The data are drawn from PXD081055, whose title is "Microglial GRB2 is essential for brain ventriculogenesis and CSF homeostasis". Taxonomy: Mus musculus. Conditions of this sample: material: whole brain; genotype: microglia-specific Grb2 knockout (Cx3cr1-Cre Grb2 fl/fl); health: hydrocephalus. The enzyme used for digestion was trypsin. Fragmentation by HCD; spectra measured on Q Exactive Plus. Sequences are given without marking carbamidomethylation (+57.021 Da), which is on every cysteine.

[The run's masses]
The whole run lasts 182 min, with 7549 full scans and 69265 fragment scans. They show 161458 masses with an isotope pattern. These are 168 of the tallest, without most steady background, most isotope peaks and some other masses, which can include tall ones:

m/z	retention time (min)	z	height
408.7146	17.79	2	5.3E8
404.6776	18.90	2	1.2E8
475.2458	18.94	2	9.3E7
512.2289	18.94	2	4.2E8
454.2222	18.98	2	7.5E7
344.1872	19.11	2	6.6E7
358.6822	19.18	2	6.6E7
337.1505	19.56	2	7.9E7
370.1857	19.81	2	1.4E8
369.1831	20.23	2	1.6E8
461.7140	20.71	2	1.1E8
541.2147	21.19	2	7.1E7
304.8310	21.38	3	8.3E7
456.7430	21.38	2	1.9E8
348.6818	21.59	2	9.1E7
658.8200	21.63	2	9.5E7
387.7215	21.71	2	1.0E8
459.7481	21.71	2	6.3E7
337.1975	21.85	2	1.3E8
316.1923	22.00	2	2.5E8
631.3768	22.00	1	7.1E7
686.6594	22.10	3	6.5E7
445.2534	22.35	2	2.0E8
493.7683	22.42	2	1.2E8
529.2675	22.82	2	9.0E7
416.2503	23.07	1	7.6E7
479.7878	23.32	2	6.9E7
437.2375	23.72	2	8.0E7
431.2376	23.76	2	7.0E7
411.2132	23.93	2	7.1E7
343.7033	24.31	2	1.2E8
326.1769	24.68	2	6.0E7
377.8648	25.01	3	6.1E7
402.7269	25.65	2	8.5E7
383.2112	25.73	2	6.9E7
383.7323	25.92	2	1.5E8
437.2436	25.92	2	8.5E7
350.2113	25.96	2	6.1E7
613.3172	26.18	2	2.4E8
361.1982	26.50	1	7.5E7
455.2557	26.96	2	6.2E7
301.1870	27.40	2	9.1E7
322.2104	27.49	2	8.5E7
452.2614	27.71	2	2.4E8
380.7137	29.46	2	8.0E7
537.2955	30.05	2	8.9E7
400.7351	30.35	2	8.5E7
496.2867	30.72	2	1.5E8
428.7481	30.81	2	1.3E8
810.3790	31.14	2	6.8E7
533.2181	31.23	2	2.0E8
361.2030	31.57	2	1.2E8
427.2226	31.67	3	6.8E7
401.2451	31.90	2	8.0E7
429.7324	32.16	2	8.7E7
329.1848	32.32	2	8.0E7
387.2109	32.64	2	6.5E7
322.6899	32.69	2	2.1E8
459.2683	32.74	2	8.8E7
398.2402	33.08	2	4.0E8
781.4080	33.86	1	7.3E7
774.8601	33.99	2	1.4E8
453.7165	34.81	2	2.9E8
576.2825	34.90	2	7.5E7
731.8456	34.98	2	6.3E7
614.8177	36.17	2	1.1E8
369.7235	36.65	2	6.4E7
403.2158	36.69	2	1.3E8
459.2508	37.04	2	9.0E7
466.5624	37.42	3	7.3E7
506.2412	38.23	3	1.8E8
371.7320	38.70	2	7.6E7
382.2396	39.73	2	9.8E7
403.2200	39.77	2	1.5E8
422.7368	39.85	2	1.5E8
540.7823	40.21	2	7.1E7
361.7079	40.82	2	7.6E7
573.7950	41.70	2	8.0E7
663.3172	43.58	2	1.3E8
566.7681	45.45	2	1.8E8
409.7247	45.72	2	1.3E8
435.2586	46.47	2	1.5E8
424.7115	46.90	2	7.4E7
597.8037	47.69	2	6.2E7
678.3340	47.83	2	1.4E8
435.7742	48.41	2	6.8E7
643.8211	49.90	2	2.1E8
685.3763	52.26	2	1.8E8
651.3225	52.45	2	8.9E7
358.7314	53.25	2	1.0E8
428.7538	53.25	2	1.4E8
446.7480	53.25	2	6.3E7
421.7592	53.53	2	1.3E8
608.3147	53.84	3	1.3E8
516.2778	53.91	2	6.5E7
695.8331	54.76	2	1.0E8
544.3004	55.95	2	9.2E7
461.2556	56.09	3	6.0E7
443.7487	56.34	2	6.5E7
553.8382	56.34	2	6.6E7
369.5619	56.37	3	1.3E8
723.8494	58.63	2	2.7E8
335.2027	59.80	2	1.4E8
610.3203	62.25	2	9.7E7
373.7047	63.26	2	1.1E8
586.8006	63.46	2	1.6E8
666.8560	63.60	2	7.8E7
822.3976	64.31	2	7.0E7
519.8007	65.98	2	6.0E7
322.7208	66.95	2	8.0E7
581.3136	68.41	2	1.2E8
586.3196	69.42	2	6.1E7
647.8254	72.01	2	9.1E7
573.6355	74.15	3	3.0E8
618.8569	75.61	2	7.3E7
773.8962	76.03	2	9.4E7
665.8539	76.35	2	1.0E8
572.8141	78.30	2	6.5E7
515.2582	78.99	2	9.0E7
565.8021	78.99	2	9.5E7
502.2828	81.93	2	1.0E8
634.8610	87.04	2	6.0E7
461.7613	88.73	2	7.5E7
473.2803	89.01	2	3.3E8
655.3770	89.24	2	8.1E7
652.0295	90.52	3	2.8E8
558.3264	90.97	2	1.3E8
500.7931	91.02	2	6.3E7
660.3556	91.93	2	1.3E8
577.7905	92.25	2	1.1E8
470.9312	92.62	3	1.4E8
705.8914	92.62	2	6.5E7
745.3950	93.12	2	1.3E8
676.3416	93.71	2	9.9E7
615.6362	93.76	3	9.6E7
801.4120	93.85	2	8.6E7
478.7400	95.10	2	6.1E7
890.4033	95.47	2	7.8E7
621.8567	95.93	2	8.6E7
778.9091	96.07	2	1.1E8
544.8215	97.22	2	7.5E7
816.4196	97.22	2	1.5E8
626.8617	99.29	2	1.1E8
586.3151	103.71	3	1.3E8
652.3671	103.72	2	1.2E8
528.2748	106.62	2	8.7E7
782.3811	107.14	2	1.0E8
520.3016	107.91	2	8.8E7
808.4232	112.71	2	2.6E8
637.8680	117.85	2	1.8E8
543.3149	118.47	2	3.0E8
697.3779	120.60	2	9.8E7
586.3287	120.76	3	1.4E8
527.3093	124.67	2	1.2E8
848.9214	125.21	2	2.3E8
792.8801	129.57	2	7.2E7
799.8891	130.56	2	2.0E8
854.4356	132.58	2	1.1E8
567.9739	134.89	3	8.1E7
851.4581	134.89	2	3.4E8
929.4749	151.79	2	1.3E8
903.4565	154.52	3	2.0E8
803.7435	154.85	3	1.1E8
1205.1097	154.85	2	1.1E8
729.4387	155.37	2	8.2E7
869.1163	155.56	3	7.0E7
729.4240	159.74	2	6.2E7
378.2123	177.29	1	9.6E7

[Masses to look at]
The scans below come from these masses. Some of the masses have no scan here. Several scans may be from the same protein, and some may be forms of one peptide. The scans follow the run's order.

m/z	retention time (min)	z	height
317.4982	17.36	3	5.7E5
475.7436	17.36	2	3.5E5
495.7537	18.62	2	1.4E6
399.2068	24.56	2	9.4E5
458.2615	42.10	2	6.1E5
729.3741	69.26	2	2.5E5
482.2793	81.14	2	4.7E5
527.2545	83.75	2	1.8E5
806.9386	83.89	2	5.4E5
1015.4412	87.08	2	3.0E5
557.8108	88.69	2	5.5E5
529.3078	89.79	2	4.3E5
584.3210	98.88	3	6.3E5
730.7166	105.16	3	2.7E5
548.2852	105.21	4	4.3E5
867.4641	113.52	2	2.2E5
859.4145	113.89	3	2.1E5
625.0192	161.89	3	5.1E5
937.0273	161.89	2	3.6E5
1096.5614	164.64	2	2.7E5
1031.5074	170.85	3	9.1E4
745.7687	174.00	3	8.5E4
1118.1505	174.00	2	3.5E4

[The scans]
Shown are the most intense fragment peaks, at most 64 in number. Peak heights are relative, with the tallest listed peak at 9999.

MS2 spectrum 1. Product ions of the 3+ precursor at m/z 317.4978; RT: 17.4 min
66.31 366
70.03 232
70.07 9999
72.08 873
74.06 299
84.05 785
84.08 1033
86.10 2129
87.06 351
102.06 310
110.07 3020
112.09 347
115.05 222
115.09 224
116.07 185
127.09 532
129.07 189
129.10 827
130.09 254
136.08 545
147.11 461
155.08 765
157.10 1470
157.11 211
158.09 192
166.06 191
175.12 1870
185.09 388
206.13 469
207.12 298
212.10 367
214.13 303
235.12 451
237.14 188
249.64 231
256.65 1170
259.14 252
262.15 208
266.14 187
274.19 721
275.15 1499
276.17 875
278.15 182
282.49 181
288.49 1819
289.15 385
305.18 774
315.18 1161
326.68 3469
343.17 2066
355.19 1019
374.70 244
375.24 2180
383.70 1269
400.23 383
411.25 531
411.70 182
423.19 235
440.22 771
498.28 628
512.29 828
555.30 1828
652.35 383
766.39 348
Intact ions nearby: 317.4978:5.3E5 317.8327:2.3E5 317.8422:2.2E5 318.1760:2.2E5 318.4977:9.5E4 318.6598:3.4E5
Fragment matches:
70.07 immonium P
72.08 immonium V
87.06 int(GG-CO)
110.07 immonium H
112.09 immonium R-NH3
115.05 int(GG)
127.09 int(PG-CO)
155.08 int(PG)
157.10 a2
157.11 y1-H2O
158.09 y1-NH3
175.12 y1
185.09 b2
206.13 y3^2
212.10 int(PGG)
237.14 int(HV)
249.64 y4^2
274.19 y2
278.15 y5^2
288.49 y9^3
326.68 y6^2
355.19 y7^2
374.70 y8-H2O^2
383.70 y8^2
411.25 y3
498.28 y4
555.30 y5
652.35 y6
766.39 y8
Peptide matches:
- SPGGPGSHVR [near certain, 99%]
Protein: Tripartite motif-containing protein 3 (Trim3, Q9R1R2)
Probably mixed in: RGEPHVTR (3+), giving b2 214.13, y2 276.17, b3 343.17, y3 375.24, b4 440.22, y4 512.29

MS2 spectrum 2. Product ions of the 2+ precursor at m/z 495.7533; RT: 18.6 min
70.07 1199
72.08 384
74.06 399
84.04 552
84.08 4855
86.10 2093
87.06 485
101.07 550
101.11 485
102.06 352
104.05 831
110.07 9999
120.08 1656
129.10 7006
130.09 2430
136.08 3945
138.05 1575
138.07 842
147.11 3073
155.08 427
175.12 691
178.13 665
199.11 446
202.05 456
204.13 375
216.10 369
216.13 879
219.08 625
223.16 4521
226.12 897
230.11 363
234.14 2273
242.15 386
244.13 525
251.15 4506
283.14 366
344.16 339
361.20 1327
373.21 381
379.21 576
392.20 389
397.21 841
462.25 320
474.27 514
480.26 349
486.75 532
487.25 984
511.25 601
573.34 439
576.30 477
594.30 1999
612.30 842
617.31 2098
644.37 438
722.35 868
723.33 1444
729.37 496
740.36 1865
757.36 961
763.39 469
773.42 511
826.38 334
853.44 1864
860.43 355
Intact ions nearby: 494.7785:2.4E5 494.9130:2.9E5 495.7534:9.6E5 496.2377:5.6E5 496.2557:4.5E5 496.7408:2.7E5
Fragment matches:
74.06 immonium T
84.04 immonium Q-NH3
84.08 immonium K-NH3
86.10 immonium L/I
87.06 immonium N
101.07 immonium Q
101.11 immonium K
110.07 immonium H
129.10 y1-H2O
130.09 y1-NH3
136.08 immonium Y
147.11 y1
216.10 int(TN)
216.13 y2-H2O
223.16 a2
230.11 int(QT)
234.14 y2
242.15 int(LQ)
251.15 b2
344.16 int(QTN)
361.20 b3-H2O
379.21 b3
397.21 y3
480.26 b4
486.75 precursor-H2O^2
511.25 y4
594.30 b5
612.30 y5
722.35 y6-H2O
723.33 y6-NH3
729.37 a6
740.36 y6
757.36 b6
826.38 b7-H2O
853.44 y7
Peptide matches:
- HLQTNYSK [near certain, 99%]
Protein: N-terminal EF-hand calcium-binding protein 1 (Necab1, Q8BG18)

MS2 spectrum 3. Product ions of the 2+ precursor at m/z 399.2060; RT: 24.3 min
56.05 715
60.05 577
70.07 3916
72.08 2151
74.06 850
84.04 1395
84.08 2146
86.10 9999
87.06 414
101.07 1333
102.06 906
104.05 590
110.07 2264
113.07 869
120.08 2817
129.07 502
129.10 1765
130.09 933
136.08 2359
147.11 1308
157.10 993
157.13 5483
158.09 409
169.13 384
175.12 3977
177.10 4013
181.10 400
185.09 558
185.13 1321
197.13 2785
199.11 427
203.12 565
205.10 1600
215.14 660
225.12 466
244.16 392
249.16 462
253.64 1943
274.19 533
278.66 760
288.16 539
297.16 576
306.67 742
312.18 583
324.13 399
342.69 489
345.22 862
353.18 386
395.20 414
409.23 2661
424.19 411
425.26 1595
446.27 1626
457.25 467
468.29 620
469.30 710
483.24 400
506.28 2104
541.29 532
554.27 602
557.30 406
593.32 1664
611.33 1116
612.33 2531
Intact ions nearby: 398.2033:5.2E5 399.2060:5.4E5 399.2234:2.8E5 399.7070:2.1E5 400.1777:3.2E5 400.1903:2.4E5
Fragment matches:
60.05 immonium S
70.07 immonium P
110.07 immonium H
120.08 immonium F
158.09 y1-NH3
175.12 y1
177.10 a2
205.10 b2
253.64 y4^2
288.16 y5-H2O^2
297.16 y5^2
312.18 y2
409.23 y3
506.28 y4
593.32 y5
Peptide matches:
- GFSPPHR [near certain, 99%]
Protein: Serine/threonine-protein phosphatase 2B catalytic subunit beta isoform (Ppp3cb, P48453)

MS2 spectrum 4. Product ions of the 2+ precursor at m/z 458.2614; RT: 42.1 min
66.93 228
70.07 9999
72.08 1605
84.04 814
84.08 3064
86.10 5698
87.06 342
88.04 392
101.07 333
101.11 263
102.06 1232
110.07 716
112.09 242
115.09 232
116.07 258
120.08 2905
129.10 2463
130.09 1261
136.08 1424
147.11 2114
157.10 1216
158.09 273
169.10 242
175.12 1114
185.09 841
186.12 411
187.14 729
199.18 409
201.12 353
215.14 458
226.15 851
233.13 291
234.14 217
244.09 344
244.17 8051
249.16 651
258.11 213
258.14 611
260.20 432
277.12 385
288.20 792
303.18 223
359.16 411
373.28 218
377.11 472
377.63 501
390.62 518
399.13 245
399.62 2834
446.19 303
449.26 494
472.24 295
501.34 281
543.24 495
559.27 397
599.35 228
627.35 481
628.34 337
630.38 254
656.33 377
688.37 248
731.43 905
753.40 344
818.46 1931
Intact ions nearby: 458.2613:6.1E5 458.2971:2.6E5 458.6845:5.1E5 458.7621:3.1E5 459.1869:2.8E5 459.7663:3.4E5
Fragment matches:
70.07 immonium P
84.04 immonium E-H2O
84.08 immonium K-NH3
86.10 immonium L/I
101.07 immonium Q
101.11 immonium K
102.06 immonium E
129.10 y1-H2O
130.09 y1-NH3
147.11 y1
157.10 a2
185.09 b2
258.11 int(EQ)
258.14 a3
260.20 y2
359.16 int(TEQ)
373.28 y3
446.19 int(STEQ)
472.24 int(TEQL)
501.34 y4
543.24 b5
630.38 y5
656.33 b6
731.43 y6
818.46 y7
Peptide matches:
- PSTEQLLK [very likely, 90%]

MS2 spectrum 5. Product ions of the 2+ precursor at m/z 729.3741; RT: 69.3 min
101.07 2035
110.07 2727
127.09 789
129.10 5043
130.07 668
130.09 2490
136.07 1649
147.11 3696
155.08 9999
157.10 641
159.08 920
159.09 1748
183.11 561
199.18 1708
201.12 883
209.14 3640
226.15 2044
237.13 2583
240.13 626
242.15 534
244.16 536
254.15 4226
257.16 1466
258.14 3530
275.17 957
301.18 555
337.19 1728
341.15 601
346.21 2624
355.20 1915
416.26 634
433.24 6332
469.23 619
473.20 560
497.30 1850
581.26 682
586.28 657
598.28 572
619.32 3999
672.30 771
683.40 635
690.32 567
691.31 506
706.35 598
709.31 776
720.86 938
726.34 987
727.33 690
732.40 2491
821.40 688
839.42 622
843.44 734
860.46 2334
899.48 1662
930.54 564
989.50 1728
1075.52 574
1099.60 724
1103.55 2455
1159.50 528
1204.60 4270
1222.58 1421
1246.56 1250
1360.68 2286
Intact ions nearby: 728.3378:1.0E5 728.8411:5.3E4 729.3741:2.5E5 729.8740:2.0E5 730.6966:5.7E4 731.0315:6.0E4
Fragment matches:
101.07 immonium Q
127.09 a2
129.10 y1-H2O
130.09 y1-NH3
147.11 y1
155.08 b2
157.10 int(GV)
159.08 int(SA)
159.09 immonium W
183.11 int(VT-H2O)
201.12 int(VT)
226.15 a3
242.15 int(QL)
254.15 b3
257.16 y2-H2O
258.14 y2-NH3
275.17 y2
337.19 b4-H2O
346.21 y3
355.20 b4
433.24 y4
469.23 b5
581.26 b6-NH3
598.28 b6
619.32 y5
709.31 b7-NH3
720.86 precursor-NH3^2
726.34 b7
732.40 y6
821.40 b8-H2O
839.42 b8
843.44 y7-NH3
860.46 y7
989.50 y8
1103.55 y9
1204.60 y10
1360.68 y12
Peptide matches:
- PGVTNEQLWSAQK [near certain, 99%]
Protein: Sideroflexin-5 (Sfxn5, Q925N0)

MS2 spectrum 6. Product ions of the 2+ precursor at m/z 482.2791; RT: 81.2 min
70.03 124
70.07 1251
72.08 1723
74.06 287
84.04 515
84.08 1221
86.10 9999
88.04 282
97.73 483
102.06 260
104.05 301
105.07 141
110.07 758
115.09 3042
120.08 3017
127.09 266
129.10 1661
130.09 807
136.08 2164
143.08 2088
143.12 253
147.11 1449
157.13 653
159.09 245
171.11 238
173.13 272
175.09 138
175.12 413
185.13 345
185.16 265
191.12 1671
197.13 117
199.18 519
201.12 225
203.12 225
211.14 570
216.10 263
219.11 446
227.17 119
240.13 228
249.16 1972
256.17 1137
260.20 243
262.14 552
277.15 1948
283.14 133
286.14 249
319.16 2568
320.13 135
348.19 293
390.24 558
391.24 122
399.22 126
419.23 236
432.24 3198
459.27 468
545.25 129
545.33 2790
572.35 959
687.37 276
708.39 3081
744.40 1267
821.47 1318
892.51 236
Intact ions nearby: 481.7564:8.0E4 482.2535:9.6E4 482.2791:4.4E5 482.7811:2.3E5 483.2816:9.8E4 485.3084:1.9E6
Fragment matches:
84.08 immonium K-NH3
86.10 immonium L/I
88.04 immonium D
115.09 a2
129.10 y1-H2O
130.09 y1-NH3
136.08 immonium Y
143.08 b2
143.12 int(IG-CO)
147.11 y1
157.13 int(AL-CO)
171.11 int(IG)
185.13 int(AL)
199.18 int(II-CO)
227.17 int(II)
249.16 int(LY-CO)
256.17 b3
262.14 y2
277.15 int(LY)
286.14 int(IGD)
319.16 y3
348.19 int(ALY)
390.24 int(LYI)
399.22 int(IIGD)
419.23 b4
432.24 y4
545.33 y5
708.39 y6
821.47 y7
892.51 y8
Peptide matches:
- AALYIIGDK [near certain, 99%]
Protein: Myotubularin-related protein 5 (Sbf1, Q6ZPE2)

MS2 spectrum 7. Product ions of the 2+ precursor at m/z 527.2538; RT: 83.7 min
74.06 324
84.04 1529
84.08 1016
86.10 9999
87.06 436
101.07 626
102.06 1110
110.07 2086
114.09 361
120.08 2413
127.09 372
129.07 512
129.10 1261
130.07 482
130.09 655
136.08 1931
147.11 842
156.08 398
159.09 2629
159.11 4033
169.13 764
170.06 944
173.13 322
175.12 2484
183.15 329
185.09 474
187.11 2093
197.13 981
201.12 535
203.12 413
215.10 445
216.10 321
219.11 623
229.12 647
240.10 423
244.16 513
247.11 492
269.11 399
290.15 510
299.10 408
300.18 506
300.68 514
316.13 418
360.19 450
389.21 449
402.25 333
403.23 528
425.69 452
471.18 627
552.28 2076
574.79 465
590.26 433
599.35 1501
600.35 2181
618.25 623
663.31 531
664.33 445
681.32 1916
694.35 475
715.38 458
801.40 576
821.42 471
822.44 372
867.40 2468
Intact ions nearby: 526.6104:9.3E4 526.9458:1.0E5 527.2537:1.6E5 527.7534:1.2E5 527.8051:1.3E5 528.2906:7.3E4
Fragment matches:
84.04 immonium E-H2O
102.06 immonium E
136.08 immonium Y
159.09 immonium W
159.11 a2
175.12 y1
187.11 b2
290.15 y2
389.21 y3
425.69 y6-NH3^2
552.28 y4
663.31 y5-H2O
681.32 y5
867.40 y6
Peptide matches:
- SVWEYVDR [near certain, 99%]
Protein: Myotubularin-related protein 5 (Sbf1, Q6ZPE2)

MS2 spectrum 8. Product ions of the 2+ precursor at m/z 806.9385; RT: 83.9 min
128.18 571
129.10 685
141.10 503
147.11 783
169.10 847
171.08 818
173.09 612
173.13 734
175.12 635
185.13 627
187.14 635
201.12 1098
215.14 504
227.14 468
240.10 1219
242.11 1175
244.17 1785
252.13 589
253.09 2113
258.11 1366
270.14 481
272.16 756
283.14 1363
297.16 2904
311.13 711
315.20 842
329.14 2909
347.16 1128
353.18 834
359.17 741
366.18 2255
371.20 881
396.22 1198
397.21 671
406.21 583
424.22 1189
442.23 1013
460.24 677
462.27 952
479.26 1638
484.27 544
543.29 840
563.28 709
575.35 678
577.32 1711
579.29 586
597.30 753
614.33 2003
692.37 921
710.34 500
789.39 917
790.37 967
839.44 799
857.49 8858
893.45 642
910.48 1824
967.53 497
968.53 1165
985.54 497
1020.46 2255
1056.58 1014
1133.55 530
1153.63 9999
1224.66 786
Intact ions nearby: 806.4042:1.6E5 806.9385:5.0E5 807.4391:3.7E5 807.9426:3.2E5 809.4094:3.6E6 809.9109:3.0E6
Fragment matches:
129.10 y1-H2O
141.10 int(AP-CO)
147.11 y1
169.10 int(AP)
173.09 int(TA)
173.13 a2
201.12 b2
227.14 y2-NH3
244.17 y2
270.14 b3-H2O
283.14 int(QPG)
297.16 int(PAQ)
315.20 y3
347.16 int(SSTA)
371.20 b4-H2O
396.22 int(PGQL)
442.23 b5-H2O
460.24 b5
462.27 y4
543.29 int(PGQLF)
575.35 y5
577.32 y11^2
579.29 int(PAQPGQ)
614.33 int(PGQLFA)
857.49 y8
968.53 y9-NH3
985.54 y9
1056.58 y10
1153.63 y11
1224.66 y12
Peptide matches:
- LSSTAPAQPGQLFAPK [near certain, 99%]
Protein: Myotubularin-related protein 5 (Sbf1, Q6ZPE2)
Probably mixed in: DHLLIPVSNSEMEK (2+), giving b2 253.09, b3 366.18, b4 479.26, y9 1020.46, y10 1133.55

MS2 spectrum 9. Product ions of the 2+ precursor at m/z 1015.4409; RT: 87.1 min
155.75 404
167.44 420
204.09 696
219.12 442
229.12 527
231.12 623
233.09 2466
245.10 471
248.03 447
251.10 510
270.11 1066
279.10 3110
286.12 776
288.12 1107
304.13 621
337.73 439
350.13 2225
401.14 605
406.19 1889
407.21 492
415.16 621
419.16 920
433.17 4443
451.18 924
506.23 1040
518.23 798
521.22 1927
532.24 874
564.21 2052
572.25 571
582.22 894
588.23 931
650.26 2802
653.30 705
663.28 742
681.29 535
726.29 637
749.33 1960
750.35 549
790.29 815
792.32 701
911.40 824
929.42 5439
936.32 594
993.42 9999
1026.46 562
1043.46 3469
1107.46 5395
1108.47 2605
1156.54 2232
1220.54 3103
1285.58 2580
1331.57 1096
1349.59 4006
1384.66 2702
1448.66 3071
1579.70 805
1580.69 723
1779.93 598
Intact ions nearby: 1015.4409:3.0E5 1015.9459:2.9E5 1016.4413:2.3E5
Fragment matches:
229.12 int(VE)
231.12 int(MV)
233.09 int(TM)
245.10 int(PM[Oxidation])
251.10 a2
270.11 int(DAT-H2O)
279.10 b2
286.12 int(ATM-H2O)
288.12 int(DAT)
304.13 int(ATM)
350.13 b3
406.19 y4
419.16 int(DATM)
433.17 b4-H2O
451.18 b4
521.22 y5
564.21 b5-H2O
582.22 b5
588.23 int(PM[Oxidation]VED)
650.26 y6
653.30 a6
663.28 b6-H2O
681.29 b6
749.33 y7
792.32 b7-H2O
929.42 y9-CH4SO
993.42 y9
1043.46 y10-CH4SO
1107.46 y10
1156.54 y11-CH4SO
1220.54 y11
1285.58 y12-CH4SO
1331.57 y12-H2O
1349.59 y12
1384.66 y13-CH4SO
1448.66 y13
1579.70 y14
Peptide matches:
- YDATMVEINPM[Oxidation]VEDSDGK [near certain, 99%]
Protein: Succinate--CoA ligase [ADP-forming] subunit beta, mitochondrial (Sucla2, Q9Z2I9)

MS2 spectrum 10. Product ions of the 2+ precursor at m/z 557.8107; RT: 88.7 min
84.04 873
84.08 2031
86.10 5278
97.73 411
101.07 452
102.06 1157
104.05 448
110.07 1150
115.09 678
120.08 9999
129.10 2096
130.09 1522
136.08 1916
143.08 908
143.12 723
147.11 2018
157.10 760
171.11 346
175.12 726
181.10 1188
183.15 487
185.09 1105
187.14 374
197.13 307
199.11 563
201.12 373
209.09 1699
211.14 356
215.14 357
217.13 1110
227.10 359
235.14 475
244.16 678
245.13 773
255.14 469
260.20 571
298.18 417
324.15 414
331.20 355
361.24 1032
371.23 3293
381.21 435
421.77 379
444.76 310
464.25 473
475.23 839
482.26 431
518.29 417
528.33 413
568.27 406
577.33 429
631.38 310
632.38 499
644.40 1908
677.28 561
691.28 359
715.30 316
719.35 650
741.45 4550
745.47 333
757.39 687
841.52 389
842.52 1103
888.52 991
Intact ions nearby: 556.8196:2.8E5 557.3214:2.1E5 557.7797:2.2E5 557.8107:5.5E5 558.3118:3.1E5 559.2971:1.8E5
Fragment matches:
84.04 immonium E-H2O
84.08 immonium K-NH3
86.10 immonium L/I
102.06 a1
120.08 immonium F
129.10 y1-H2O
130.09 y1-NH3
147.11 y1
157.10 int(PS-CO)
185.09 int(PS)
187.14 int(TI-CO)
197.13 int(PV)
199.11 a2
201.12 int(VT)
209.09 b2-H2O
215.14 int(TI)
217.13 int(PF-CO)
227.10 b2
245.13 int(PF)
260.20 y2
298.18 int(PVT)
361.24 y3
371.23 y7^2
381.21 int(PSPV)
444.76 y8^2
482.26 int(PSPVT)
644.40 y6
741.45 y7
888.52 y8
Peptide matches:
- EPFPSPVTIK [near certain, 99%]
Protein: Voltage-dependent calcium channel subunit alpha-2/delta-1 (Cacna2d1, O08532)

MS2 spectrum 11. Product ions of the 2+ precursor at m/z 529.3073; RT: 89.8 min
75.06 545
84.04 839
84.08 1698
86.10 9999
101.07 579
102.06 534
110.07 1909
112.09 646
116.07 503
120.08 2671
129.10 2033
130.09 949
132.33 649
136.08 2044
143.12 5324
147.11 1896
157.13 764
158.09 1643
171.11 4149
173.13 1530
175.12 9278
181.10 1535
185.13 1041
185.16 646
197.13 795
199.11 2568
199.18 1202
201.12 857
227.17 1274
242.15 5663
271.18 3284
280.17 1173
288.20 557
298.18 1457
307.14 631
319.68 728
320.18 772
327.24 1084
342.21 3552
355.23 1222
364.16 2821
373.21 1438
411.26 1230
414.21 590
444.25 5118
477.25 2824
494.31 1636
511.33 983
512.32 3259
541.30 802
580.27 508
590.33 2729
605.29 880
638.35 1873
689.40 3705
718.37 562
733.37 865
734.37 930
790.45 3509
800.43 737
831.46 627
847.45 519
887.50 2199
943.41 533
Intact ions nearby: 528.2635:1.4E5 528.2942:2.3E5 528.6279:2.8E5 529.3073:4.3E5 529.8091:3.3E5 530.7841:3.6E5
Fragment matches:
84.08 immonium K-NH3
86.10 immonium L/I
129.10 y1-H2O
130.09 y1-NH3
143.12 a2
147.11 y1
171.11 b2
280.17 int(PTV-H2O)
298.18 int(PTV)
307.14 y2
364.16 y3
411.26 int(IPTV)
444.25 y8^2
477.25 y4
590.33 y5
689.40 y6
790.45 y7
887.50 y8
Peptide matches:
- GIPTVLIGCK [near certain, 99%]
Protein: Rho-related GTP-binding protein RhoF (Rhof, Q8BYP3)
Probably mixed in: YLHVGYIVPPAPEK (3+), giving y3 373.21, b3 414.21, y5 541.30, y6 638.35, b6 733.37

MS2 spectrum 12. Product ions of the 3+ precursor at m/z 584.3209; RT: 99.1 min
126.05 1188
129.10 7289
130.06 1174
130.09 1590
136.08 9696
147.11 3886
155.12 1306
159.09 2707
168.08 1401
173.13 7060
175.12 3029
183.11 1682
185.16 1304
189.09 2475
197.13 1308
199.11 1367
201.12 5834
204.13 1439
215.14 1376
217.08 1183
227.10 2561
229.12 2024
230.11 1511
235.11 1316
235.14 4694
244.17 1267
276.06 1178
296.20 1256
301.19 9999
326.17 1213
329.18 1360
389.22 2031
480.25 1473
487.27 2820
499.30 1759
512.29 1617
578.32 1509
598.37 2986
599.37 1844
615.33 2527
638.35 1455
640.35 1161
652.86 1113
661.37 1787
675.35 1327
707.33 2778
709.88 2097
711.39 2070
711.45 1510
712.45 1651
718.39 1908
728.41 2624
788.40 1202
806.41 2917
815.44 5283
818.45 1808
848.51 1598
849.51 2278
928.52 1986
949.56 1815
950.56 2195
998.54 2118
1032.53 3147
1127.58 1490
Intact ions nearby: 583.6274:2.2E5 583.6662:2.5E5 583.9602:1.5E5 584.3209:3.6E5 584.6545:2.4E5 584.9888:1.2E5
Fragment matches:
129.10 y1-H2O
130.09 y1-NH3
147.11 y1
159.09 immonium W
168.08 b2-H2O
204.13 y2
301.19 y3
326.17 int(PEV)
329.18 int(SIQ)
480.25 b5-H2O
487.27 y4
578.32 precursor-H2O^3
615.33 y5
638.35 int(PSKPEV)
707.33 b7-NH3
711.39 y6-NH3
728.41 y6
806.41 b8-NH3
815.44 y7
928.52 y8
Peptide matches:
- QGPSKPEVLSIQWPGK [near certain, 99%]
Protein: N-terminal EF-hand calcium-binding protein 1 (Necab1, Q8BG18)
Probably mixed in: YVDLMESSIAQSIHR (3+), giving y1 175.12, y4 512.29, y5 640.35, y9 998.54, y10 1127.58

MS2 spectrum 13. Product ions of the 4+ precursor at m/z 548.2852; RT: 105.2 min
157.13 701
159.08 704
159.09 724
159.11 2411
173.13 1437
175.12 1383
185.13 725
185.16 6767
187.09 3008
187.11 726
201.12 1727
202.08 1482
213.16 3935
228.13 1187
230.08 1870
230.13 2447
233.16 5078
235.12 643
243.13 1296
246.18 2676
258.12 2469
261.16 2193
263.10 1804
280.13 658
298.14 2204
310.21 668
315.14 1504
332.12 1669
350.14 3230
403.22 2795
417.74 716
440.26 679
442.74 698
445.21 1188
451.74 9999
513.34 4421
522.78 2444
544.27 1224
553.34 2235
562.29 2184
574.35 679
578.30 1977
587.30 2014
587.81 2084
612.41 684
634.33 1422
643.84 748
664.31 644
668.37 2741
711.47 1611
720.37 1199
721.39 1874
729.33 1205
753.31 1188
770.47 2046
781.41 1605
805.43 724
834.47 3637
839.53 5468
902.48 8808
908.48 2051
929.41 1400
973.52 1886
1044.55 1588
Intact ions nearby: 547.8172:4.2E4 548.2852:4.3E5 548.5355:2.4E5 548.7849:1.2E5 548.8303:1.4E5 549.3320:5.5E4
Fragment matches:
173.13 int(SI-CO)
185.16 a2
201.12 int(SI)
202.08 int(DN-CO)
213.16 b2
228.13 int(NL)
230.08 int(DN)
235.12 int(PH)
243.13 int(LE)
246.18 y2
263.10 int(FD)
332.12 int(FDS-H2O)
350.14 int(FDS)
403.22 y7^2
440.26 y4
442.74 y8-H2O^2
451.74 y8^2
522.78 y10^2
544.27 b5-H2O
553.34 y5
562.29 b5
578.30 y11-H2O^2
587.30 y11^2
587.81 y11^2 M+1
643.84 y12^2
668.37 y6
805.43 y7
902.48 y8
973.52 y9
1044.55 y10
Peptide matches:
- IVFDSIDNLEAAPHDIGHVK [near certain, 99%]
Protein: N-acetyl-D-glucosamine kinase (Nagk, Q9QZ08)
Probably mixed in: AWGAVVPLVGK (2+), giving b2 258.12, b3 315.14, y5 513.34, y6 612.41, y7 711.47, y9 839.53

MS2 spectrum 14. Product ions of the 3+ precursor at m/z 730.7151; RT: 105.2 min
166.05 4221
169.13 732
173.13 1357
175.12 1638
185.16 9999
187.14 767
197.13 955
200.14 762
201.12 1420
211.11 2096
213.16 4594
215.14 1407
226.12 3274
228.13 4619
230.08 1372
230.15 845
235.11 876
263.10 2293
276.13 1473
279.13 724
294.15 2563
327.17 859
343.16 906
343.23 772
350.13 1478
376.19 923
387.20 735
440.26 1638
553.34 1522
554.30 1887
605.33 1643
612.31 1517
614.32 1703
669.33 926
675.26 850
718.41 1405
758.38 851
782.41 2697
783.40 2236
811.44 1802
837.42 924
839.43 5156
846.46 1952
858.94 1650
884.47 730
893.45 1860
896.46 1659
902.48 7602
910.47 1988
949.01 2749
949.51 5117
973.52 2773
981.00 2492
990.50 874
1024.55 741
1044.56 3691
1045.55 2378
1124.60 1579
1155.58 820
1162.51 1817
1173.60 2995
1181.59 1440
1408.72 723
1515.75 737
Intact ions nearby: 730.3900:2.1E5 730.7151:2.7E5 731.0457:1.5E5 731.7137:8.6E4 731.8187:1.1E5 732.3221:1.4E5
Same neutral mass as scan 13, in a different charge state and at about the same time. Recurring here: that scan's b2, y4, y5, y8, y9 and y10.
Fragment matches:
185.16 a2
213.16 b2
343.16 int(IDN)
350.13 int(FDS)
440.26 y4
553.34 y5
758.38 y14^2
884.47 y8-H2O
902.48 y8
973.52 y9
1044.56 y10
1155.58 y11-H2O
1173.60 y11
1515.75 y14
Peptide matches:
- IVFDSIDNLEAAPHDIGHVK [very likely, 90%]
Protein: N-acetyl-D-glucosamine kinase (Nagk, Q9QZ08)

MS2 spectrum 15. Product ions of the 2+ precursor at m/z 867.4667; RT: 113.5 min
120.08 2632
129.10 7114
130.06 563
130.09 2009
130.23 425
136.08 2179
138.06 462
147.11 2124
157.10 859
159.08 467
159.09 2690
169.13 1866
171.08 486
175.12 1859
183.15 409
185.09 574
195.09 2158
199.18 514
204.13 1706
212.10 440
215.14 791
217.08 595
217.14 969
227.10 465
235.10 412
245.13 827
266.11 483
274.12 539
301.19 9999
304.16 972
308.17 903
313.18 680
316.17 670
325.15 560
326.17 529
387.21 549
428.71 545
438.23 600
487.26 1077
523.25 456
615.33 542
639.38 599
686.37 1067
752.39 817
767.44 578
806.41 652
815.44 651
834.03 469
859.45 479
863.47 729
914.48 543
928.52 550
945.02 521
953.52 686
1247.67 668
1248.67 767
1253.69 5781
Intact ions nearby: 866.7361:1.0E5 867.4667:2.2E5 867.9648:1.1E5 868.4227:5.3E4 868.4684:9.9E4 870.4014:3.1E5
Compared with scan 12, the neutral mass is about 17.02 Da lighter. The peaks in common include that scan's y1, y2, y3, y4, y5, y7 and y8.
Fragment matches:
129.10 y1-H2O
130.09 y1-NH3
147.11 y1
157.10 int(PS-CO)
159.09 immonium W
185.09 int(PS)
204.13 y2
227.10 int(PE)
266.11 b3
301.19 y3
313.18 int(PSK)
326.17 int(PEV)
487.26 y4
615.33 y5
806.41 b8
815.44 y7
928.52 y8
1247.67 b12
1248.67 b12 M+1
1253.69 y11
Peptide matches:
- [Gln->pyro-Glu]-QGPSKPEVLSIQWPGK [near certain, 99%]
Protein: N-terminal EF-hand calcium-binding protein 1 (Necab1, Q8BG18)

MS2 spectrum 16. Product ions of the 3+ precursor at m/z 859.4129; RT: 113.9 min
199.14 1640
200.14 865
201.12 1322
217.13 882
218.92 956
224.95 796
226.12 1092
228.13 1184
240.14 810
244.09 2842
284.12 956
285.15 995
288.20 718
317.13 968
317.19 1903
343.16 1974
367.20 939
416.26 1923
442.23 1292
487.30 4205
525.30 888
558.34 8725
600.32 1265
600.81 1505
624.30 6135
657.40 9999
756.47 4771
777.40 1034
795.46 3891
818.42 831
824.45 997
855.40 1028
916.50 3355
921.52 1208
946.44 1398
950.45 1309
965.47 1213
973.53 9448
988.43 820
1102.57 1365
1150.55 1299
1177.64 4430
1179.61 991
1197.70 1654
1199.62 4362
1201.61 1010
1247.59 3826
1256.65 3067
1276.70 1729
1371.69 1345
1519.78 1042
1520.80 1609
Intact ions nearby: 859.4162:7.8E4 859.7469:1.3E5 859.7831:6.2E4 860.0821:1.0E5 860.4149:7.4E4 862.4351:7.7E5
Fragment matches:
199.14 int(VV)
201.12 int(SL)
284.12 int(GPE)
317.13 int(GCV)
317.19 y3
416.26 y4
487.30 y5
558.34 y6
600.32 y12^2
657.40 y7
756.47 y8
916.50 y9
973.53 y10
988.43 b11-H2O
1102.57 y11
1199.62 y12
1256.65 y13
Peptide matches:
- GAASSTDSLDTLSNGPEGCVVAAVAAR [very likely, 90%]
Protein: Neurofilament heavy polypeptide (Nefh, P19246)

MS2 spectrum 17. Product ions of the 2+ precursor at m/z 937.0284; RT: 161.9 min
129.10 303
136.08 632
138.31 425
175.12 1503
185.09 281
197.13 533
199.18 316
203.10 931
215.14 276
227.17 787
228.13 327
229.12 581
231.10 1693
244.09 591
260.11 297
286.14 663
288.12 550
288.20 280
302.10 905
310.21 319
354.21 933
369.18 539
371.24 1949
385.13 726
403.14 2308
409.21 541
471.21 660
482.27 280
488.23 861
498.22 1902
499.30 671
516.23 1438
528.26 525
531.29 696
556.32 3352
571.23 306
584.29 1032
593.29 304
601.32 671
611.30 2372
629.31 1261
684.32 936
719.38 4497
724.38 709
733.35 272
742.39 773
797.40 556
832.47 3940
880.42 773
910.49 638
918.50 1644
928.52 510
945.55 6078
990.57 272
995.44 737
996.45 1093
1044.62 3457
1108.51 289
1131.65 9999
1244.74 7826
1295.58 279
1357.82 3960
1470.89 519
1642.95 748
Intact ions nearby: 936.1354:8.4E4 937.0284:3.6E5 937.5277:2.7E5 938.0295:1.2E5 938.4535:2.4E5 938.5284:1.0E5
Fragment matches:
136.08 immonium Y
175.12 y1
197.13 int(PV)
199.18 int(LL-CO)
203.10 a2
227.17 int(LL)
229.12 int(DL)
231.10 b2
286.14 int(GDL)
288.12 b3
302.10 int(EGD)
354.21 y3-NH3
371.24 y3
385.13 b4-H2O
403.14 b4
488.23 a5
498.22 b5-H2O
499.30 y4
516.23 b5
556.32 y5
601.32 a6
611.30 b6-H2O
629.31 b6
719.38 y6
724.38 b7-H2O
742.39 b7
832.47 y7
910.49 b9-H2O
928.52 precursor-NH3^2
945.55 y8
1044.62 y9
1131.65 y10
1244.74 y11
1357.82 y12
1470.89 y13
1642.95 y15
Peptide matches:
- TEGDLLLSVLLYGQPVR [near certain, 99%]
Protein: Tripartite motif-containing protein 3 (Trim3, Q9R1R2)

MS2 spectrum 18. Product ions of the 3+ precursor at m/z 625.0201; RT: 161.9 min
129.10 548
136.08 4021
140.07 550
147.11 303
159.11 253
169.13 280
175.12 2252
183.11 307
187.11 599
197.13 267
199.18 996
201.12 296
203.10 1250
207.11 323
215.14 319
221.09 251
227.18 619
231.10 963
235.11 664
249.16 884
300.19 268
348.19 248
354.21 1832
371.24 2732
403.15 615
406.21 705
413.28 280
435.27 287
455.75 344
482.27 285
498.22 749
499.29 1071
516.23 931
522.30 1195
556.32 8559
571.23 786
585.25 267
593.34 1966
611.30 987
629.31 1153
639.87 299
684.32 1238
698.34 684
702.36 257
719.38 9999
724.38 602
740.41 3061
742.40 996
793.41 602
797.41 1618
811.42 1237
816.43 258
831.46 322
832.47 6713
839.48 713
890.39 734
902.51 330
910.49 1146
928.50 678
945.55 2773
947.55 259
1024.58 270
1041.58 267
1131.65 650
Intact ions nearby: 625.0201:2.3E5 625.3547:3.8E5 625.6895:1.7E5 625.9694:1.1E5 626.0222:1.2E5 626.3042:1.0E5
The same neutral mass as scan 17, in a different charge state and at about the same time. Recurring here: scan 17's y1, y3, y4, y5, y6, y7, y8 and y10.
Fragment matches:
136.08 immonium Y
159.11 int(SV-CO)
169.13 int(PV-CO)
175.12 y1
183.11 int(LS-H2O)
187.11 int(SV)
197.13 int(PV)
199.18 int(LL-CO)
201.12 int(LS)
203.10 a2
221.09 int(YG)
227.18 int(LL)
231.10 b2
300.19 int(LSV)
354.21 y3-NH3
371.24 y3
403.15 b4
413.28 int(LLSV)
482.27 y4-NH3
498.22 b5-H2O
499.29 y4
516.23 b5
556.32 y5
611.30 b6-H2O
629.31 b6
702.36 y6-NH3
719.38 y6
724.38 b7-H2O
742.40 b7
811.42 b8-H2O
832.47 y7
910.49 b9-H2O
928.50 b9
945.55 y8
1041.58 b10
1131.65 y10
Peptide matches:
- TEGDLLLSVLLYGQPVR [near certain, 99%]
Protein: Tripartite motif-containing protein 3 (Trim3, Q9R1R2)
Probably mixed in: FGVEQDVDM[Oxidation]VFASFIR (3+), giving y3 435.27, y4 522.30, y5 593.34, y6 740.41, y7 839.48, b8 890.39

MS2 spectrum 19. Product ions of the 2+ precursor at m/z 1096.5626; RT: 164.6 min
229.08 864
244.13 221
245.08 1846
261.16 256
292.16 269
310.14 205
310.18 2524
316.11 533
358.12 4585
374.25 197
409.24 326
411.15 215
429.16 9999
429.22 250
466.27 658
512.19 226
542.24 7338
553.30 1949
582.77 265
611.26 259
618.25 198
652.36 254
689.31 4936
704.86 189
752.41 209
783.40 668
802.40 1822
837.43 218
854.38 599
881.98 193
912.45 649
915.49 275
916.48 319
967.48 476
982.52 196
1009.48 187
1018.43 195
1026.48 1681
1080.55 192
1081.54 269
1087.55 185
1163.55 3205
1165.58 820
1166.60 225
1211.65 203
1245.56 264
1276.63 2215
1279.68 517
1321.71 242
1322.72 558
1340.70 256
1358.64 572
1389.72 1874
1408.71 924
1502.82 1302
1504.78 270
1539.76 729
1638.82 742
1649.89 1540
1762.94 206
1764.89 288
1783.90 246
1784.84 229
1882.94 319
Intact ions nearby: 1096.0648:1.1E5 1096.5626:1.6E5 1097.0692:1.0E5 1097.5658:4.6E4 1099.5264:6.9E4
Fragment matches: none
Peptide matches: not identified

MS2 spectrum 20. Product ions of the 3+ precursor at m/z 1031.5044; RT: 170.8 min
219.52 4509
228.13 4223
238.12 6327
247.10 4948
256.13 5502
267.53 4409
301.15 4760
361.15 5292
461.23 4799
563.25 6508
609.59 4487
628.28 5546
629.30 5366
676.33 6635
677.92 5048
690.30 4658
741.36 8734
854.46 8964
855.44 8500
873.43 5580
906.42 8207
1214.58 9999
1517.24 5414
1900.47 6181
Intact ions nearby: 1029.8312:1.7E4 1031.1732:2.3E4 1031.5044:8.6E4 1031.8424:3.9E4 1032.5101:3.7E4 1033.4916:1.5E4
Fragment matches:
238.12 int(PAS-H2O)
247.10 y2
256.13 int(PAS)
301.15 b3
361.15 y3
563.25 b5
628.28 int(PASWW)
676.33 b6
741.36 int(PASWWI)
906.42 b8
1214.58 y10
Peptide matches:
- SNVDFLETPELTSTMLVPASWWILNNN at M+1 [very likely, 90%]
Protein: N-terminal EF-hand calcium-binding protein 1 (Necab1, Q8BG18)

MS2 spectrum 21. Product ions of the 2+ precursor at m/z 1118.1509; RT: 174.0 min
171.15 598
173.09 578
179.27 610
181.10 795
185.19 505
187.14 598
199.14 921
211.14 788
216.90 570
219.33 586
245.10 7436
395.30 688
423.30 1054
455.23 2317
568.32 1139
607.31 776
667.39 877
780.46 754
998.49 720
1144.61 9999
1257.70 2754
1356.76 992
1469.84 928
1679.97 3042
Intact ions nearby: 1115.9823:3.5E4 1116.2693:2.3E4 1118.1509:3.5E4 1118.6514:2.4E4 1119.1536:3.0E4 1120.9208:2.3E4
Fragment matches:
171.15 a2
199.14 b2
211.14 int(LP)
245.10 int(PM[Oxidation])
423.30 int(PILV)
455.23 int(LPM[Oxidation]P)
607.31 y5
667.39 int(PM[Oxidation]PILV)
1144.61 y10
1257.70 y11
1356.76 y12
1469.84 y13
1679.97 y15
Peptide matches:
- VVLPM[Oxidation]PILVLPPIVMSMLEK [very likely, 90%]
Protein: Sideroflexin-5 (Sfxn5, Q925N0)

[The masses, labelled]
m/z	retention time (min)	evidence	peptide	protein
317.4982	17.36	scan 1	SPGGPGSHVR	Trim3
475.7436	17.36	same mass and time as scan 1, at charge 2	SPGGPGSHVR	Trim3
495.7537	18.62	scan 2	HLQTNYSK	Necab1
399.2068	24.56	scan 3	GFSPPHR	Ppp3cb
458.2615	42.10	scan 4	PSTEQLLK	-
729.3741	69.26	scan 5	PGVTNEQLWSAQK	Sfxn5
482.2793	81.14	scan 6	AALYIIGDK	Sbf1
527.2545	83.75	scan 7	SVWEYVDR	Sbf1
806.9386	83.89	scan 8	LSSTAPAQPGQLFAPK	Sbf1
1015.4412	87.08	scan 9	YDATMVEINPM[Oxidation]VEDSDGK	Sucla2
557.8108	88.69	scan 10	EPFPSPVTIK	Cacna2d1
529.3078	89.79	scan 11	GIPTVLIGCK	Rhof
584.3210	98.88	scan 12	QGPSKPEVLSIQWPGK	Necab1
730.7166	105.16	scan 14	IVFDSIDNLEAAPHDIGHVK	Nagk
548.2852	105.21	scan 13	IVFDSIDNLEAAPHDIGHVK	Nagk
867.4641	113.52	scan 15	[Gln->pyro-Glu]-QGPSKPEVLSIQWPGK	Necab1
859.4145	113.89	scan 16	GAASSTDSLDTLSNGPEGCVVAAVAAR	Nefh
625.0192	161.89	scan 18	TEGDLLLSVLLYGQPVR	Trim3
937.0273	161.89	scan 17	TEGDLLLSVLLYGQPVR	Trim3
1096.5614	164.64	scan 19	unknown	-
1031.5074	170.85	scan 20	SNVDFLETPELTSTMLVPASWWILNNN at M+1	Necab1
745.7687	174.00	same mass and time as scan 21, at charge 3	VVLPM[Oxidation]PILVLPPIVMSMLEK	Sfxn5
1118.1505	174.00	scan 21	VVLPM[Oxidation]PILVLPPIVMSMLEK	Sfxn5

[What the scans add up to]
- Scans 1, 17 and 18: 2 peptides of Tripartite motif-containing protein 3 (Trim3, Q9R1R2). These scans cover residues 394-410 and 437-446 of its 744 residues.
- Scans 2, 12, 15 and 20: 3 peptides of N-terminal EF-hand calcium-binding protein 1 (Necab1, Q8BG18). These scans cover residues 166-181, 314-321 and 326-352 of its 352 residues.
- Scans 5 and 21: 2 peptides of Sideroflexin-5 (Sfxn5, Q925N0). These scans cover residues 79-91 and 259-278 of its 342 residues.
- Scans 6, 7 and 8: 3 peptides of Myotubularin-related protein 5 (Sbf1, Q6ZPE2). These scans cover residues 116-131, 1324-1332 and 1552-1559 of its 1867 residues.